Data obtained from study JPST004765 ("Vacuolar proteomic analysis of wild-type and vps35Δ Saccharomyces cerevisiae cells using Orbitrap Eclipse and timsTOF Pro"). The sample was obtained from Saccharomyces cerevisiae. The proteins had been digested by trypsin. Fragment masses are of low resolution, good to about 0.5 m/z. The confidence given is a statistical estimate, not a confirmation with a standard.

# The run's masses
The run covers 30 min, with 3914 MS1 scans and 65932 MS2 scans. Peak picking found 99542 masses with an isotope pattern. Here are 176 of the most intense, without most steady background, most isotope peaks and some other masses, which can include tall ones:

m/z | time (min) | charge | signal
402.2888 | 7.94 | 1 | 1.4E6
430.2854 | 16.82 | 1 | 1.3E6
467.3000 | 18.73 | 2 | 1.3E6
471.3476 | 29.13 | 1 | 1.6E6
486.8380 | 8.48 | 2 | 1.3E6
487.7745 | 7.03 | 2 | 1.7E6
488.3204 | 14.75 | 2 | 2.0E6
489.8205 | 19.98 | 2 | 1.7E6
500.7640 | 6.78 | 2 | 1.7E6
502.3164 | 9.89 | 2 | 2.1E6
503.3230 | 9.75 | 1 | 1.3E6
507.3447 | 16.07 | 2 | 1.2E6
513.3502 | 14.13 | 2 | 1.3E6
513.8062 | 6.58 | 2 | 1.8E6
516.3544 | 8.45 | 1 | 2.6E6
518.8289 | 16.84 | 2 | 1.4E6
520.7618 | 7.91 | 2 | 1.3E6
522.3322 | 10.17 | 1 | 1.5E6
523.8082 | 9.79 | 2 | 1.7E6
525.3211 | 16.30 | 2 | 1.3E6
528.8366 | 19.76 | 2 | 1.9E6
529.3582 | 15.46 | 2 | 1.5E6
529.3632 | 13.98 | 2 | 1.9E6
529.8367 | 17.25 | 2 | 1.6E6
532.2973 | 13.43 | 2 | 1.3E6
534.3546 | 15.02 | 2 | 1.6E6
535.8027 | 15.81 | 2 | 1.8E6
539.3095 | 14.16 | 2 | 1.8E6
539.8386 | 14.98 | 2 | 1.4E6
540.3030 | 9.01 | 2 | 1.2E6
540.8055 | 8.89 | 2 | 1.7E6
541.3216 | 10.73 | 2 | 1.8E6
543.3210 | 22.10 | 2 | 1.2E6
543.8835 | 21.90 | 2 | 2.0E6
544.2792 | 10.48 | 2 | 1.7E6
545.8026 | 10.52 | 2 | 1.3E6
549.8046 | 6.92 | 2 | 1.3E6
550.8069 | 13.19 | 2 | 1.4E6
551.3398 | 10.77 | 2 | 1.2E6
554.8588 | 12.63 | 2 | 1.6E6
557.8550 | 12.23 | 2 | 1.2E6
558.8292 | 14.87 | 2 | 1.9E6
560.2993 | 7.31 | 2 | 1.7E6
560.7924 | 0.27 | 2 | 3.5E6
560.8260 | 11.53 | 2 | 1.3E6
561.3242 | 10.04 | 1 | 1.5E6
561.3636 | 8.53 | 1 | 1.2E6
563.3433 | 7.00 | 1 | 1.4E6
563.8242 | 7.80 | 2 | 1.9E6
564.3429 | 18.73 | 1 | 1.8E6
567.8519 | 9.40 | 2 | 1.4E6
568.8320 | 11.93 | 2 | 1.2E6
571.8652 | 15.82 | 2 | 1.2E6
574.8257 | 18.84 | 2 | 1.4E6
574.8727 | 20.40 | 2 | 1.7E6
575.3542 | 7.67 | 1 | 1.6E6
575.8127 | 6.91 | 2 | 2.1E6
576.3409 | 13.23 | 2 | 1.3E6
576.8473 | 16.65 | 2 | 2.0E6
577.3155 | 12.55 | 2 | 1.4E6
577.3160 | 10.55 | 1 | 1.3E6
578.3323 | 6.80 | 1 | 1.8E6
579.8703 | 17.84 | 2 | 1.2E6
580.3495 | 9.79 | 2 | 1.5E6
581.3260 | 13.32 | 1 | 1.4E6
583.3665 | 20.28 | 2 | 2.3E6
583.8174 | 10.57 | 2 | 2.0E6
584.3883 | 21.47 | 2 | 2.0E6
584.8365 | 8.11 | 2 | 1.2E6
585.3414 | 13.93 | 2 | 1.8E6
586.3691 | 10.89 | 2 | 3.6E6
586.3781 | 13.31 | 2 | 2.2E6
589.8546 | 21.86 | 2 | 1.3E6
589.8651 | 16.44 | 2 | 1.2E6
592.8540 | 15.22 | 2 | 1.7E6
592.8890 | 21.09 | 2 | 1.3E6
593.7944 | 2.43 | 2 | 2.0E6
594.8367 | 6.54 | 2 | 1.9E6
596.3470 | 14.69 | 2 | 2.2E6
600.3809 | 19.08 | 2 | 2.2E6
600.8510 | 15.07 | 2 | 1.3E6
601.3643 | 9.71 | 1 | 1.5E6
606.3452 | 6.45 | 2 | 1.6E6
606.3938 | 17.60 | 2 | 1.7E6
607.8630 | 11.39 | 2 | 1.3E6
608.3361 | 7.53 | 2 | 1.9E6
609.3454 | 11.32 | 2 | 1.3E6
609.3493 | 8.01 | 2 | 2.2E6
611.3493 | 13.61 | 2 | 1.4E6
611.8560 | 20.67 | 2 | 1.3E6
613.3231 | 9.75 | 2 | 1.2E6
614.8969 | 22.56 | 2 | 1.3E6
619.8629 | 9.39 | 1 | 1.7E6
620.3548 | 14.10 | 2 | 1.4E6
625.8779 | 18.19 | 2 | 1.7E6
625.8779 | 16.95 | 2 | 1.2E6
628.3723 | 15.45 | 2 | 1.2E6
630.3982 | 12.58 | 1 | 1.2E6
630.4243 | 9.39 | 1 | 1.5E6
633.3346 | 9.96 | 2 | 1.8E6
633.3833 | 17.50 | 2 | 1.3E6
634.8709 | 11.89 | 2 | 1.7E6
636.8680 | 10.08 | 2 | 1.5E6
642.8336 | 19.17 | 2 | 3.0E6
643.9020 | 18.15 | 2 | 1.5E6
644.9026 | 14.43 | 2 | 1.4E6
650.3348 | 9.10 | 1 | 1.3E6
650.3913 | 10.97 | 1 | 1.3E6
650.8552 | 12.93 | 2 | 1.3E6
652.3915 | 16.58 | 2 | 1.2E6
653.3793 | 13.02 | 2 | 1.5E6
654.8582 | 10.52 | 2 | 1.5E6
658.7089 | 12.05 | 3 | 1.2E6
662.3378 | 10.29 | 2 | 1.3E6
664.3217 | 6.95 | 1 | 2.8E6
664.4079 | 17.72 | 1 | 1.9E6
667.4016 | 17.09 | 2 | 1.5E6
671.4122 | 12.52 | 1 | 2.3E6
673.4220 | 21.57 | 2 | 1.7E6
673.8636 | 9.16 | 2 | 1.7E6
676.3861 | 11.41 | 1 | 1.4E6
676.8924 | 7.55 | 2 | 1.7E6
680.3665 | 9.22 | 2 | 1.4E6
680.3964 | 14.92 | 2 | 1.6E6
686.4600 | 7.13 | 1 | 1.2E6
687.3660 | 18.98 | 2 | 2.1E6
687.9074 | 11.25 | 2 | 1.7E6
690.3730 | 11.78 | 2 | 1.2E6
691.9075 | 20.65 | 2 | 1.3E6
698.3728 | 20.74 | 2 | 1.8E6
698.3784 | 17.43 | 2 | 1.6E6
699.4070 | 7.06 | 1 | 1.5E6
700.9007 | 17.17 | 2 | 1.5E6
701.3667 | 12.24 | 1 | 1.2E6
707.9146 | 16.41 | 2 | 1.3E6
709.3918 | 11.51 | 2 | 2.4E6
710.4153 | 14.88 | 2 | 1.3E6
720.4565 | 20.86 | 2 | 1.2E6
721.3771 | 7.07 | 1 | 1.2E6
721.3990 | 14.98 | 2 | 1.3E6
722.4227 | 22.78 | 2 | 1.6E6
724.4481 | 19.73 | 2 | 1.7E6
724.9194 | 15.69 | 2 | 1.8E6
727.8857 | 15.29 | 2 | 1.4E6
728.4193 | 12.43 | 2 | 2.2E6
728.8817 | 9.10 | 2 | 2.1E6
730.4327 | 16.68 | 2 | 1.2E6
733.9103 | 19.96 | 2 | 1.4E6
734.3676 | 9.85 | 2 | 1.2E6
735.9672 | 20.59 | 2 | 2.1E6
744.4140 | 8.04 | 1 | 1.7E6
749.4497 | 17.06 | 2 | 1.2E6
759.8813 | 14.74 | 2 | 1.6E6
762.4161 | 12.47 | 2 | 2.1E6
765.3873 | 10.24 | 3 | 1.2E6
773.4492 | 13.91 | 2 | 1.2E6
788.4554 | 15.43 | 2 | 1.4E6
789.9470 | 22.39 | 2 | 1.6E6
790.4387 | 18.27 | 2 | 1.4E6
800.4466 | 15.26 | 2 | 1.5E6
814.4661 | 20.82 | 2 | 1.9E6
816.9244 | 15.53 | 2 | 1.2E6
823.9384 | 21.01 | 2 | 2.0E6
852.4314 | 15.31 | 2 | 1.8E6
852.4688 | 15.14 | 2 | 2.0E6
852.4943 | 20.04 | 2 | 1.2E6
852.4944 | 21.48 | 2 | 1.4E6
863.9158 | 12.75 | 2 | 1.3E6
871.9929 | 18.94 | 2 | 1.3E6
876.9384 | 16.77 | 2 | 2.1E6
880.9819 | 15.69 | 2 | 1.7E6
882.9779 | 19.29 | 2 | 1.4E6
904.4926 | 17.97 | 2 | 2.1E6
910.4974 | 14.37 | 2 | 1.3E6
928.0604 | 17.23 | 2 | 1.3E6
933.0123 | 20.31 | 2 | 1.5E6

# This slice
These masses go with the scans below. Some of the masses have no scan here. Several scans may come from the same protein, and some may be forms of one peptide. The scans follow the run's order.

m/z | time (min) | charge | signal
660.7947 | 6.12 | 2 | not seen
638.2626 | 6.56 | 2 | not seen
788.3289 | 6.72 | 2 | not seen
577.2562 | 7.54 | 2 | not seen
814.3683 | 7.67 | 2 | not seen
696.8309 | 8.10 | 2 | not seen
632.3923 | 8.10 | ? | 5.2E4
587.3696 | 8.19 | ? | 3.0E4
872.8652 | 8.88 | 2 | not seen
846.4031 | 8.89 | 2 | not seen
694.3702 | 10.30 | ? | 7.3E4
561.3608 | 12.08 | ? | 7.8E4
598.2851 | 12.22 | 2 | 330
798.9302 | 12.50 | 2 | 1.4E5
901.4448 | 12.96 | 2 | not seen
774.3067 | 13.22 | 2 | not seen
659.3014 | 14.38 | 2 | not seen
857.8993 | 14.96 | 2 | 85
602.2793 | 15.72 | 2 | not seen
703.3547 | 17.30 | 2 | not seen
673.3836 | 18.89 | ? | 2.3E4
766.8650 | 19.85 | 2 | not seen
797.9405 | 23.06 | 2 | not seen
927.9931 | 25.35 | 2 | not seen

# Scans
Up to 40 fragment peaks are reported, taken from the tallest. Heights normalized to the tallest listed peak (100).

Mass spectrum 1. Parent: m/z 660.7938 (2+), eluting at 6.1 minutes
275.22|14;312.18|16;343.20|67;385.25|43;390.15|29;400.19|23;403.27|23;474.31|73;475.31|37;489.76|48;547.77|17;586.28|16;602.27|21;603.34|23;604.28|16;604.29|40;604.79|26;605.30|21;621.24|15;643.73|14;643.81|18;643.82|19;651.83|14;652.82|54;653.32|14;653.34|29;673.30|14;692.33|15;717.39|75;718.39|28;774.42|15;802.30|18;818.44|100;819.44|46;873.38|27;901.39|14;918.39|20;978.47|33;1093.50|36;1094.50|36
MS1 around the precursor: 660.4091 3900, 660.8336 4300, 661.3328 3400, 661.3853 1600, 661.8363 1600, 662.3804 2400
Identified fragments: 275.22 (y2), 403.27 (y3), 474.31 (y4), 603.34 (y5), 717.39 (y6), 818.44 (y7), 978.47 (y8), 489.76 (y8++), 1093.50 (y9), 343.20 (b3), 604.29 (b5), 918.39 (b8), 385.25 (y3-H2O), 901.39 (b8-NH3), 586.28 (b5-H2O or y5-NH3), 651.83 (precursor-H2O++), 819.44 (y7 isotope)
Hits:
1) LNDC(+57.02)TNEAQQK, confident

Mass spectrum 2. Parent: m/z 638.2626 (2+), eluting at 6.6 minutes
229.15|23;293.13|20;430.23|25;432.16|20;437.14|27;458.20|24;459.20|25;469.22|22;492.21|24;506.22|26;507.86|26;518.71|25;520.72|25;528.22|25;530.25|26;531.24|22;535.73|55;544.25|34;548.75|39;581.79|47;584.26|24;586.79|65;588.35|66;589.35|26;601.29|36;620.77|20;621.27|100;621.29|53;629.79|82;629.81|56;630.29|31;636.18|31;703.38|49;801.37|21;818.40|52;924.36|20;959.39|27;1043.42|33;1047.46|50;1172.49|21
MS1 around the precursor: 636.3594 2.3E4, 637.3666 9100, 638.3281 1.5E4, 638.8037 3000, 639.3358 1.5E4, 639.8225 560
Identified fragments: 588.35 (y5), 703.38 (y6), 818.40 (y7), 1047.46 (y9), 229.15 (b2), 458.20 (b4), 959.39 (b8), 544.25 (b9++), 801.37 (y7-NH3), 430.23 (a4), 1172.49 (a10), 589.35 (y5 isotope)
Hits:
1) NNNDDDDRQIG, confident

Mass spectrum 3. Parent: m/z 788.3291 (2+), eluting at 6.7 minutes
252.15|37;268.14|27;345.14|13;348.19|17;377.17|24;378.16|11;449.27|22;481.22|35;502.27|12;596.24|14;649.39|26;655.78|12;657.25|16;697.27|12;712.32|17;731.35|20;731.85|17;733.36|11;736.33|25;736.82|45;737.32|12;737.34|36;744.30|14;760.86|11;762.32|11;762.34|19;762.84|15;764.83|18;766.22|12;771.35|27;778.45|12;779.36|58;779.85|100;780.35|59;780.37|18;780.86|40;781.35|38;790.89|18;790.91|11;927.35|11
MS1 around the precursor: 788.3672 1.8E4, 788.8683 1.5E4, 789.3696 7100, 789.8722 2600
Identified fragments: 449.27 (y4), 649.39 (y6), 731.35 (y13++), 252.15 (b2), 481.22 (b4), 596.24 (b5), 697.27 (b6), 927.35 (b8), 348.19 (b3-H2O), 779.36 (precursor-H2O++)
Hits:
1) NHNDDTDDLSNSTK, confident

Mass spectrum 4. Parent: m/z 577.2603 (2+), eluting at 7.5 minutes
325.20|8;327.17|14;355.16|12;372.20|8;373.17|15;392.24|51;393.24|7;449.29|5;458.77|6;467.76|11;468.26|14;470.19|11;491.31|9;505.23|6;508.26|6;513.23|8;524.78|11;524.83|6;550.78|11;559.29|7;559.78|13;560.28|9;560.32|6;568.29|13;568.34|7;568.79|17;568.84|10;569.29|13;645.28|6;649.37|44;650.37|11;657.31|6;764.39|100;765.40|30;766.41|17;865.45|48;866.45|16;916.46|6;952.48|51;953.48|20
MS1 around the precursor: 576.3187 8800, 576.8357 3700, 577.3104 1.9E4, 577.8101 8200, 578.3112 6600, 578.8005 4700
Identified fragments: 392.24 (y3), 491.31 (y4), 649.37 (y6), 325.20 (y6++), 764.39 (y7), 865.45 (y8), 952.48 (y9), 505.23 (b5), 560.28 (y5-H2O), 467.76 (y9-H2O++), 524.78 (y10-H2O++), 372.20 (b4-H2O), 373.17 (b4-NH3), 559.29 (b6-NH3), 645.28 (b7-H2O), 568.29 (precursor-H2O++), 393.24 (y3 isotope), 650.37 (y6 isotope), 765.40 (y7 isotope), 866.45 (y8 isotope), 953.48 (y9 isotope)
Hits:
1) SNSTDASVNMK, confident

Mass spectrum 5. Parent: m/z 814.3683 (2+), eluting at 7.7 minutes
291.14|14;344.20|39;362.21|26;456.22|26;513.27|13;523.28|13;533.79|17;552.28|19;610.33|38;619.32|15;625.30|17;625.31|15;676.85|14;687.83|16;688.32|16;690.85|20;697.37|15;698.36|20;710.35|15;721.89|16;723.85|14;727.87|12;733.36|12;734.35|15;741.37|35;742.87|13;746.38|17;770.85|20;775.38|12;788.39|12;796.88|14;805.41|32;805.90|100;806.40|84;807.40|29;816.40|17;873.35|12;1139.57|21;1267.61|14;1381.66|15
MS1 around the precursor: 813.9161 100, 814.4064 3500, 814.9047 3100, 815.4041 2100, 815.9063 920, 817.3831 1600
Identified fragments: 362.21 (y3), 619.32 (y6), 733.36 (y7), 770.85 (y15++), 523.28 (b5), 610.33 (b6), 697.37 (b7), 533.79 (b11++), 690.85 (b14++), 741.37 (b15++), 344.20 (y3-H2O), 816.40 (y8-H2O), 805.41 (precursor-H2O++)
Hits:
1) SNAHLSSPTNGAENTQ, confident

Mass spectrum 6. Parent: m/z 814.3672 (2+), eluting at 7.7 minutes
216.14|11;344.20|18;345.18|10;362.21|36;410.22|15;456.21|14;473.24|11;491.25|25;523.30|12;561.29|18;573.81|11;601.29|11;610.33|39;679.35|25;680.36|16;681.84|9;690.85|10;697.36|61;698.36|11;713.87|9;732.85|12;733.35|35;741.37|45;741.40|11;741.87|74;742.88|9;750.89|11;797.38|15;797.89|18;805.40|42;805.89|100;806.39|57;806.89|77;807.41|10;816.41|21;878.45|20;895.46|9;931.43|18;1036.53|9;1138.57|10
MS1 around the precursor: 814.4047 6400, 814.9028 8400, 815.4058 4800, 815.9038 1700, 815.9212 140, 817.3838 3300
Same precursor as scan 5 and at about the same time. Recurring here: scan 5's b5, b6, b7, b14++, b15++, y3 and y7.
Identified fragments: 362.21 (y3), 491.25 (y4), 733.35 (y7), 931.43 (y9), 713.87 (y14++), 410.22 (b4), 523.30 (b5), 610.33 (b6), 697.36 (b7), 895.46 (b9), 690.85 (b14++), 741.37 (b15++), 344.20 (y3-H2O), 473.24 (y4-H2O), 601.29 (y6-H2O), 816.41 (y8-H2O), 679.35 (b7-H2O), 878.45 (b9-NH3), 805.40 (precursor-H2O++), 698.36 (b7 isotope)
Hits:
1) SNAHLSSPTNGAENTQ, confident

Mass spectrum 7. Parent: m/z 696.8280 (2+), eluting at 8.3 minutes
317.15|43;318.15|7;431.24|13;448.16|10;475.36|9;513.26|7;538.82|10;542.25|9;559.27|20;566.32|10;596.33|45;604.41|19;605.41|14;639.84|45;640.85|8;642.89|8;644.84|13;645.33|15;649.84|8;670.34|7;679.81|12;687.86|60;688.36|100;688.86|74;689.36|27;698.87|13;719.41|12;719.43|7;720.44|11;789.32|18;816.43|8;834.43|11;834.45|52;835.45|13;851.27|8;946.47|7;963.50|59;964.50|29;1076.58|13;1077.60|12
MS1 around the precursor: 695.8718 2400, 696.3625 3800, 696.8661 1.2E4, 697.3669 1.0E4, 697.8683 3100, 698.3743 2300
Identified fragments: 475.36 (y4), 604.41 (y5), 719.41 (y6), 834.45 (y7), 963.50 (y8), 1076.58 (y9), 538.82 (y9++), 596.33 (y10++), 639.84 (y11++), 317.15 (b3), 559.27 (b5), 789.32 (b7), 816.43 (y7-H2O), 946.47 (y8-NH3), 542.25 (b5-NH3), 687.86 (precursor-H2O++), 835.45 (y7 isotope), 964.50 (y8 isotope)
Hits:
1) NSDLEDDESLKK, confident

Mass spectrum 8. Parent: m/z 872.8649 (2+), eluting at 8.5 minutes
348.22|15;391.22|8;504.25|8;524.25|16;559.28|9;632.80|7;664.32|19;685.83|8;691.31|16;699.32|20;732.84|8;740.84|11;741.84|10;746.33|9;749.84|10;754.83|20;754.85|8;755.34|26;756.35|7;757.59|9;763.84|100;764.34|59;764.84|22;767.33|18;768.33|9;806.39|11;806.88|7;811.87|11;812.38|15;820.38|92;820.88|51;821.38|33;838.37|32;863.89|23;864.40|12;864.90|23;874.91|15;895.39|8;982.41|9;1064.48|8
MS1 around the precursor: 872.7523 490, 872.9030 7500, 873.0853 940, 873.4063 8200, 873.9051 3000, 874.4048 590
Identified fragments: 348.22 (y3), 664.32 (y6), 524.25 (b5), 767.33 (b7), 838.37 (b8), 895.39 (b9), 982.41 (b10), 699.32 (b14++), 763.84 (b15++), 746.33 (y7-NH3), 391.22 (b4-H2O), 1064.48 (b11-NH3), 820.38 (b8-H2O or b16++), 863.89 (precursor-H2O++), 768.33 (b7 isotope)
Hits:
1) SPSHDNEAGSVDNSEIS, confident

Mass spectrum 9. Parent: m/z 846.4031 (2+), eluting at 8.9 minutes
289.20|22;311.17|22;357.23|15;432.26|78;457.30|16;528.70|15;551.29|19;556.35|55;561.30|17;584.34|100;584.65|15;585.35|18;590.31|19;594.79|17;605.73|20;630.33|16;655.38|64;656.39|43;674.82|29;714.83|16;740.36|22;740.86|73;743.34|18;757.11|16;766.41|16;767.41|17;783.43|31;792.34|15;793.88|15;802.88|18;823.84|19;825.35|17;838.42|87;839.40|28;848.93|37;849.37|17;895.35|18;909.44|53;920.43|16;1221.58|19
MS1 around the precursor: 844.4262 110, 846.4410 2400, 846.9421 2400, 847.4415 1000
Identified fragments: 432.26 (y4), 561.30 (y5), 838.42 (y7), 909.44 (y8), 740.36 (y13++), 584.34 (b5), 655.38 (b6), 783.43 (b7), 766.41 (b7-NH3), 556.35 (a5), 839.40 (y7 isotope)
Hits:
1) VINQEAQANYEAGER, confident

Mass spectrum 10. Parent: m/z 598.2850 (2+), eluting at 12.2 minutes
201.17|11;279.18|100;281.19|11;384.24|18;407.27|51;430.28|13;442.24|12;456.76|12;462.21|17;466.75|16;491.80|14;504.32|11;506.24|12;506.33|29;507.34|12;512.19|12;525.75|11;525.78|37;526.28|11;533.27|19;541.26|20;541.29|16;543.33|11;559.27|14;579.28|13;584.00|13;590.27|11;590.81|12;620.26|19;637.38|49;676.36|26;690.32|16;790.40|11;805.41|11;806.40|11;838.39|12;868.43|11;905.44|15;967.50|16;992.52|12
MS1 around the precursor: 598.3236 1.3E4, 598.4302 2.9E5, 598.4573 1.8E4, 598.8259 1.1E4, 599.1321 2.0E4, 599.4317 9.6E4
Identified fragments: 279.18 (y2), 407.27 (y3), 506.33 (y4), 637.38 (y5), 967.50 (y8), 430.28 (b4), 559.27 (b5), 690.32 (b6), 541.26 (b5-H2O), 201.17 (a2), 507.34 (y4 isotope)
Hits:
1) EVSNEMVKPY, confident

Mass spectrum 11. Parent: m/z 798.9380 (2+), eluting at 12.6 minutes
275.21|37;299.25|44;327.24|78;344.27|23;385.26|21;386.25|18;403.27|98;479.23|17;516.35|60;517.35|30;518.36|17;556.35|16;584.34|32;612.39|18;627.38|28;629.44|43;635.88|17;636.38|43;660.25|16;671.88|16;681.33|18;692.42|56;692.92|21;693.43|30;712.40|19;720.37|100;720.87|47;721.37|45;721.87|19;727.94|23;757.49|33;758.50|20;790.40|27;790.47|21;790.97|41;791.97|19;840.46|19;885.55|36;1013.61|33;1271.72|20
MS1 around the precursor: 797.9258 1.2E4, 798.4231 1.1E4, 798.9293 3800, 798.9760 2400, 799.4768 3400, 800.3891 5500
Identified fragments: 275.21 (y2), 403.27 (y3), 516.35 (y4), 629.44 (y5), 757.49 (y6), 885.55 (y7), 1013.61 (y8), 635.88 (y10++), 692.42 (y11++), 727.94 (y12++), 327.24 (b4), 584.34 (b6), 712.40 (b7), 840.46 (b8), 385.26 (y3-H2O), 612.39 (y5-NH3), 299.25 (a4), 556.35 (a6), 758.50 (y6 isotope)
Hits:
1) AAAIQEQQQLLQQK, confident

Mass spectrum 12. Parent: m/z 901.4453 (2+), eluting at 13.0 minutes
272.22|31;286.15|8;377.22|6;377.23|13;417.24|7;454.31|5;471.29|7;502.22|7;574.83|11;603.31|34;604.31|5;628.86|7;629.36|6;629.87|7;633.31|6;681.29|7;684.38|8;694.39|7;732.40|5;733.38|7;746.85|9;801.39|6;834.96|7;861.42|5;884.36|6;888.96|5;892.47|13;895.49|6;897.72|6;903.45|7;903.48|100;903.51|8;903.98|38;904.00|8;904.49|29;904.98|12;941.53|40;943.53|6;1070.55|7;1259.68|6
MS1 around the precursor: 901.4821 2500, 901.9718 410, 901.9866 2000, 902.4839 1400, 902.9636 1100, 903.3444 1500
Identified fragments: 377.23 (y3), 603.31 (y5), 941.53 (y8), 471.29 (y8++), 1070.55 (y9), 628.86 (y11++), 417.24 (b4), 633.31 (b6), 732.40 (b7), 861.42 (b8), 272.22 (y2-H2O), 286.15 (b3-H2O), 892.47 (precursor-H2O++), 604.31 (y5 isotope)
Hits:
1) SSEIESVEPLKPESDR, probable

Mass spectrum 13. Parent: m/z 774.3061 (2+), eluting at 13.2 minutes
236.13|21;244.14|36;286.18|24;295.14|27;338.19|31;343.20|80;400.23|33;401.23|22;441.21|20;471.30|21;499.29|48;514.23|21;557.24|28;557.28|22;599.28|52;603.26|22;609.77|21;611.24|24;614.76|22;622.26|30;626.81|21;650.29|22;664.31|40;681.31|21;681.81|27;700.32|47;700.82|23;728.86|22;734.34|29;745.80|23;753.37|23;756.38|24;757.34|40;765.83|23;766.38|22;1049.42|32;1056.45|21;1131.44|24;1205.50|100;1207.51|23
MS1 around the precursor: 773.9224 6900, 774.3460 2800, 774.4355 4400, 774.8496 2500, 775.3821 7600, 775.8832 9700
Identified fragments: 1049.42 (y9), 1205.50 (y11), 603.26 (y11++), 681.31 (y13++), 244.14 (b3), 343.20 (b4), 400.23 (b5), 499.29 (b6), 664.31 (b13++), 1131.44 (y10-NH3), 471.30 (a6)
Hits:
1) DAGVGVDDDHQSMAM, confident

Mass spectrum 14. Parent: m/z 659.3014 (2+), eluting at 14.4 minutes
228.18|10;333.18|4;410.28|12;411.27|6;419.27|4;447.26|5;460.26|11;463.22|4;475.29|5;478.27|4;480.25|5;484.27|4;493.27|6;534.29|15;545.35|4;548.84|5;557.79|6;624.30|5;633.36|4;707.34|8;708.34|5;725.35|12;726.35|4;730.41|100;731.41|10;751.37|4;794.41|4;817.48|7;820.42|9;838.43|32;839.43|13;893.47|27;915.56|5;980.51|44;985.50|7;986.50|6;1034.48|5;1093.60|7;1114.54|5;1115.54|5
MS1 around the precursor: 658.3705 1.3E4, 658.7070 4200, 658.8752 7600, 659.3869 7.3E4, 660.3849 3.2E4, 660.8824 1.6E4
Identified fragments: 333.18 (y3), 480.25 (y4), 624.30 (b5), 725.35 (b6), 838.43 (b7), 985.50 (b8), 1114.54 (b9), 463.22 (y4-NH3), 707.34 (b6-H2O), 820.42 (b7-H2O), 726.35 (b6 isotope), 839.43 (b7 isotope)
Hits:
1) VHEEETLFEAN, confident

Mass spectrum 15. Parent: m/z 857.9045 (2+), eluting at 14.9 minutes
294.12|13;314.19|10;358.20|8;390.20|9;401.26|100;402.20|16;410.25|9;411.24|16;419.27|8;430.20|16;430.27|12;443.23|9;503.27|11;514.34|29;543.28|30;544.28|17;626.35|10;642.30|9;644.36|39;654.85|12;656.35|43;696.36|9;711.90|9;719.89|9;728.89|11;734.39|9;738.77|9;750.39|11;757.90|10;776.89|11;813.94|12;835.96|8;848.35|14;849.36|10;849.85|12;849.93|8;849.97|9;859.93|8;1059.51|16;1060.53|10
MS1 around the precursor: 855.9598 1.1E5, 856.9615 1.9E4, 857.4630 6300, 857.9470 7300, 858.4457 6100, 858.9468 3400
Identified fragments: 401.26 (y3), 514.34 (y4), 1059.51 (y9), 358.20 (b3), 543.28 (b5), 656.35 (b6), 626.35 (y5-NH3), 696.36 (b7-NH3), 402.20 (y3 isotope), 1060.53 (y9 isotope)
Hits:
1) IDENAIGNNMEIPER, probable

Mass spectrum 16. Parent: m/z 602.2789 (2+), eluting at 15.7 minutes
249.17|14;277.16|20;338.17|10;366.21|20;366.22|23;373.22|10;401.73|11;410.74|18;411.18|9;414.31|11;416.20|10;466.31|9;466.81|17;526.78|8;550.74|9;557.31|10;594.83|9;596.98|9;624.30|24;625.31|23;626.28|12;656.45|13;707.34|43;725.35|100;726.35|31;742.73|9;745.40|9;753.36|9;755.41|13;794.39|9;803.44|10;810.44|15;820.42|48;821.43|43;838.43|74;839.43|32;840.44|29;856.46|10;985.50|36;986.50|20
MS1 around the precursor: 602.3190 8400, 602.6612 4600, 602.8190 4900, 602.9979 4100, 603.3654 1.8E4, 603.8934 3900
Against scan 14, this peptide measures about 114.04 Da lighter. The peaks in common include scan 14's b5, b6 and b8.
Identified fragments: 838.43 (y7), 624.30 (b5), 725.35 (b6), 985.50 (b8), 707.34 (b6-H2O), 820.42 (b7-H2O), 338.17 (a3), 810.44 (a7), 366.21 (y3 or b3), 726.35 (b6 isotope), 839.43 (y7 isotope), 986.50 (b8 isotope)
Hits:
1) VHEEETLFEA, confident

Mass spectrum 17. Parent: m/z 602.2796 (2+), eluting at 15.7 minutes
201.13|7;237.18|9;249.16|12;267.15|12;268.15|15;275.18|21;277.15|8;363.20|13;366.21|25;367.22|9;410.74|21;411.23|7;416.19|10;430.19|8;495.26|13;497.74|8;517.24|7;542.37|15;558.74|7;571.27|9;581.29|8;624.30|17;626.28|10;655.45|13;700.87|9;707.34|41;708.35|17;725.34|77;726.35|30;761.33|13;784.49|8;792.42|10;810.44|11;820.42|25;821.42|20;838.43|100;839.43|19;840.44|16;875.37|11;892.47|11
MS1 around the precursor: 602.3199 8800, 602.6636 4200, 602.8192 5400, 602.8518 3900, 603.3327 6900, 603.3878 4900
Same precursor as scan 16 and at about the same time. The peaks in common include that scan's b5, b6 and y7.
Identified fragments: 838.43 (y7), 237.18 (b2), 495.26 (b4), 624.30 (b5), 725.34 (b6), 363.20 (b6++), 201.13 (y2-H2O), 707.34 (b6-H2O), 810.44 (a7), 366.21 (y3 or b3), 820.42 (b7-H2O or y7-H2O), 708.35 (b6-H2O isotope), 726.35 (b6 isotope), 839.43 (y7 isotope)
Hits:
1) VHEEETLFEA, confident

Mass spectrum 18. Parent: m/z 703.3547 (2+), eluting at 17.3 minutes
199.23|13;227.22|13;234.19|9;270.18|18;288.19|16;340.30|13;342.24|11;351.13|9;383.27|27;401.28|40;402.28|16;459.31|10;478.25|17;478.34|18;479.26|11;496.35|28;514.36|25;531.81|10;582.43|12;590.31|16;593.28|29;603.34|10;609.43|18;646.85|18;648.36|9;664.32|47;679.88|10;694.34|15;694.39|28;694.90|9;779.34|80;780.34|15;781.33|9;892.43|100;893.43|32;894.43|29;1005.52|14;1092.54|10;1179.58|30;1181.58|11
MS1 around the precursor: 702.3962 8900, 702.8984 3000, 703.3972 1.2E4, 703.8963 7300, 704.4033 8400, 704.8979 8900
Identified fragments: 234.19 (y2), 478.34 (y4), 593.28 (y5), 664.32 (y6), 779.34 (y7), 892.43 (y8), 1005.52 (y9), 1092.54 (y10), 1179.58 (y11), 590.31 (y11++), 646.85 (y12++), 227.22 (b2), 401.28 (b4), 514.36 (b5), 383.27 (b4-H2O), 496.35 (b5-H2O), 609.43 (b6-H2O), 199.23 (a2), 694.39 (precursor-H2O++), 780.34 (y7 isotope), 893.43 (y8 isotope)
Hits:
1) ILSSLLDADEDSK, confident

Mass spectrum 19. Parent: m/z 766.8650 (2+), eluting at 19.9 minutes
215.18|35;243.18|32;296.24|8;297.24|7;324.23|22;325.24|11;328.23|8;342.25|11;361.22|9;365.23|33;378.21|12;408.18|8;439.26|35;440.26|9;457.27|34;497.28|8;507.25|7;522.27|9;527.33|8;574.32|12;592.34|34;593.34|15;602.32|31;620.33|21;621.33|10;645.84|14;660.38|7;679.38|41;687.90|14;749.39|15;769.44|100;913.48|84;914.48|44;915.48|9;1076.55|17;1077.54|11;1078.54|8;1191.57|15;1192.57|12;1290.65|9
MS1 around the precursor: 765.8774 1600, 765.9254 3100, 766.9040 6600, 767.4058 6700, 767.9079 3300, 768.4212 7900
Identified fragments: 365.23 (y3), 592.34 (y5), 679.38 (y6), 913.48 (y8), 1076.55 (y9), 1191.57 (y10), 1290.65 (y11), 645.84 (y11++), 243.18 (b2), 342.25 (b3), 457.27 (b4), 620.33 (b5), 574.32 (y5-H2O), 324.23 (b3-H2O), 439.26 (b4-H2O), 602.32 (b5-H2O), 215.18 (a2), 749.39 (b6-H2O or y7-NH3), 440.26 (b4-H2O isotope), 593.34 (y5 isotope), 621.33 (b5 isotope), 914.48 (y8 isotope), 1077.54 (y9 isotope), 1192.57 (y10 isotope)
Hits:
1) ELVDYFSSNISMK, confident

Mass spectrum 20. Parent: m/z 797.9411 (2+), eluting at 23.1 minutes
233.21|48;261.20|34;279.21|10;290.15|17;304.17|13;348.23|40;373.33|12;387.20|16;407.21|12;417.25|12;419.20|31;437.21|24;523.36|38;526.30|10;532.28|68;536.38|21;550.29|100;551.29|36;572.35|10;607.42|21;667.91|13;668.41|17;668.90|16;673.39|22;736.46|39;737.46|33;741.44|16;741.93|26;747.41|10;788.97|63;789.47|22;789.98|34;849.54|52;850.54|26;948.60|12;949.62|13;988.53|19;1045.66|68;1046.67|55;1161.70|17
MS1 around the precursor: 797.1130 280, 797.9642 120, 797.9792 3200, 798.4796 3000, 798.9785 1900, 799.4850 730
Identified fragments: 373.33 (y3), 536.38 (y4), 607.42 (y5), 736.46 (y6), 849.54 (y7), 948.60 (y8), 1045.66 (y9), 523.36 (y9++), 667.91 (y12++), 741.44 (y13++), 261.20 (b2), 348.23 (b3), 550.29 (b5), 988.53 (b9), 417.25 (b4-H2O), 532.28 (b5-H2O), 233.21 (a2), 407.21 (a4), 788.97 (precursor-H2O++), 551.29 (b5 isotope), 850.54 (y7 isotope), 1046.67 (y9 isotope)
Hits:
1) IFSSDPVLEAYLIK, confident

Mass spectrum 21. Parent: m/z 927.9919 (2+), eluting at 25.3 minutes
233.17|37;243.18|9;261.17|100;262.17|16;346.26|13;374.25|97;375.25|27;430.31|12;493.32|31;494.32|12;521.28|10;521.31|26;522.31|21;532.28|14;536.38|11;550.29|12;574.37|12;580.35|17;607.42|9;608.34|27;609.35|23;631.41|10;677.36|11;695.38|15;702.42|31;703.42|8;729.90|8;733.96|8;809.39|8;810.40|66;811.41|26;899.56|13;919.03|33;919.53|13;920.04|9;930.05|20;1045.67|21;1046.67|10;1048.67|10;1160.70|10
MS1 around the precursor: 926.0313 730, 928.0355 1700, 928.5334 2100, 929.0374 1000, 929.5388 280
Against scan 20, the neutral mass is about 260.10 Da heavier. Shared peaks include that scan's y4, y5 and y9. Moved by the same mass: scan 20's b2 to 521.31 (b4 here), b3 to 608.34 (b5 here), b5 to 810.40 (b7 here).
Identified fragments: 536.38 (y4), 607.42 (y5), 1045.67 (y9), 1160.70 (y10), 261.17 (b2), 374.25 (b3), 521.31 (b4), 608.34 (b5), 695.38 (b6), 810.40 (b7), 677.36 (b6-H2O), 233.17 (a2), 346.26 (a3), 493.32 (a4), 580.35 (a5), 243.18 (b2-H2O or y2-NH3), 919.03 (precursor-H2O++), 375.25 (b3 isotope), 811.41 (b7 isotope), 1046.67 (y9 isotope)
Hits:
1) PYIFSSDPVLEAYLIK, confident

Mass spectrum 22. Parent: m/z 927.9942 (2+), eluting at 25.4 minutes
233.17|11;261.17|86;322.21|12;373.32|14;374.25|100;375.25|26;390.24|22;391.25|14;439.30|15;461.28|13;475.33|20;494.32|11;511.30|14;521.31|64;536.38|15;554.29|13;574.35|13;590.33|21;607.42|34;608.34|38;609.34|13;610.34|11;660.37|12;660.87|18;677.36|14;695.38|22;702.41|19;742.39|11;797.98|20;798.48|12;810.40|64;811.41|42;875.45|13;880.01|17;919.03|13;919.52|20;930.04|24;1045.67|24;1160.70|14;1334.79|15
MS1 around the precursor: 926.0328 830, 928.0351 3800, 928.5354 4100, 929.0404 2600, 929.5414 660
Same precursor as scan 21 and at about the same time. Recurring here: scan 21's b4, b5, b6, b7, y4, y5, y9 and y10.
Identified fragments: 373.32 (y3), 536.38 (y4), 607.42 (y5), 1045.67 (y9), 1160.70 (y10), 1334.79 (y12), 797.98 (y14++), 261.17 (b2), 374.25 (b3), 521.31 (b4), 608.34 (b5), 695.38 (b6), 810.40 (b7), 590.33 (b5-H2O), 677.36 (b6-H2O), 233.17 (a2), 919.03 (precursor-H2O++), 375.25 (b3 isotope), 609.34 (b5 isotope), 811.41 (b7 isotope)
Hits:
1) PYIFSSDPVLEAYLIK, confident

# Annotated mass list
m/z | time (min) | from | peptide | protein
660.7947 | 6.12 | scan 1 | LNDC(+57.02)TNEAQQK | MRP1
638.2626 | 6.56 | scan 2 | NNNDDDDRQIG | REB1
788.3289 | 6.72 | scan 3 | NHNDDTDDLSNSTK | REB1
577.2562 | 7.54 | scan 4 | SNSTDASVNMK | ESC1
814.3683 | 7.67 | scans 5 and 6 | SNAHLSSPTNGAENTQ | UIP3
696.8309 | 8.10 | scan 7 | NSDLEDDESLKK | ESC1
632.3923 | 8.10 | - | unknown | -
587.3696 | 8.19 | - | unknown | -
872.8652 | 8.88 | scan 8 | SPSHDNEAGSVDNSEIS | REB1
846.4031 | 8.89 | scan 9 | VINQEAQANYEAGER | ESC1
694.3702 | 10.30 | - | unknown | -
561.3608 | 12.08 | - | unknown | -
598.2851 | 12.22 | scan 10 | EVSNEMVKPY | UIP3
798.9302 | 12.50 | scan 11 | AAAIQEQQQLLQQK | REB1
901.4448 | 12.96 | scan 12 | SSEIESVEPLKPESDR | ESC1
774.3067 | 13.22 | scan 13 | DAGVGVDDDHQSMAM | REB1
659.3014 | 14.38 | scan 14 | VHEEETLFEAN | ESC1
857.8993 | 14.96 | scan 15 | IDENAIGNNMEIPER | ESC1
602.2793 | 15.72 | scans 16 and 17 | VHEEETLFEA | ESC1
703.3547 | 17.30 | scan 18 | ILSSLLDADEDSK | ESC1
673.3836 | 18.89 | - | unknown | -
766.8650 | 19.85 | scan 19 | ELVDYFSSNISMK | REB1
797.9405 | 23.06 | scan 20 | IFSSDPVLEAYLIK | UIP3
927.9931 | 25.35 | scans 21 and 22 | PYIFSSDPVLEAYLIK | UIP3

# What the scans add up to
- Scans 2, 3, 8, 11, 13 and 19: 6 peptides of DNA-binding protein REB1 (REB1, P21538). These scans cover residues 154-168, 213-223, 302-315, 355-371, 593-606 and 795-807 of its 810 residues.
- Scans 4, 7, 9, 12, 14, 15, 16, 17 and 18: 8 peptides of Silent chromatin protein ESC1 (ESC1, Q03661). These scans cover residues 26-38, 910-921, 982-992, 1008-1022, 1042-1056, 1124-1139 and 1195-1205 of its 1658 residues.
- Scans 5, 6, 10, 20, 21 and 22: 4 peptides of ULP1-interacting protein 3 (UIP3, P39547). These scans cover residues 167-182 and 189-212 of its 235 residues.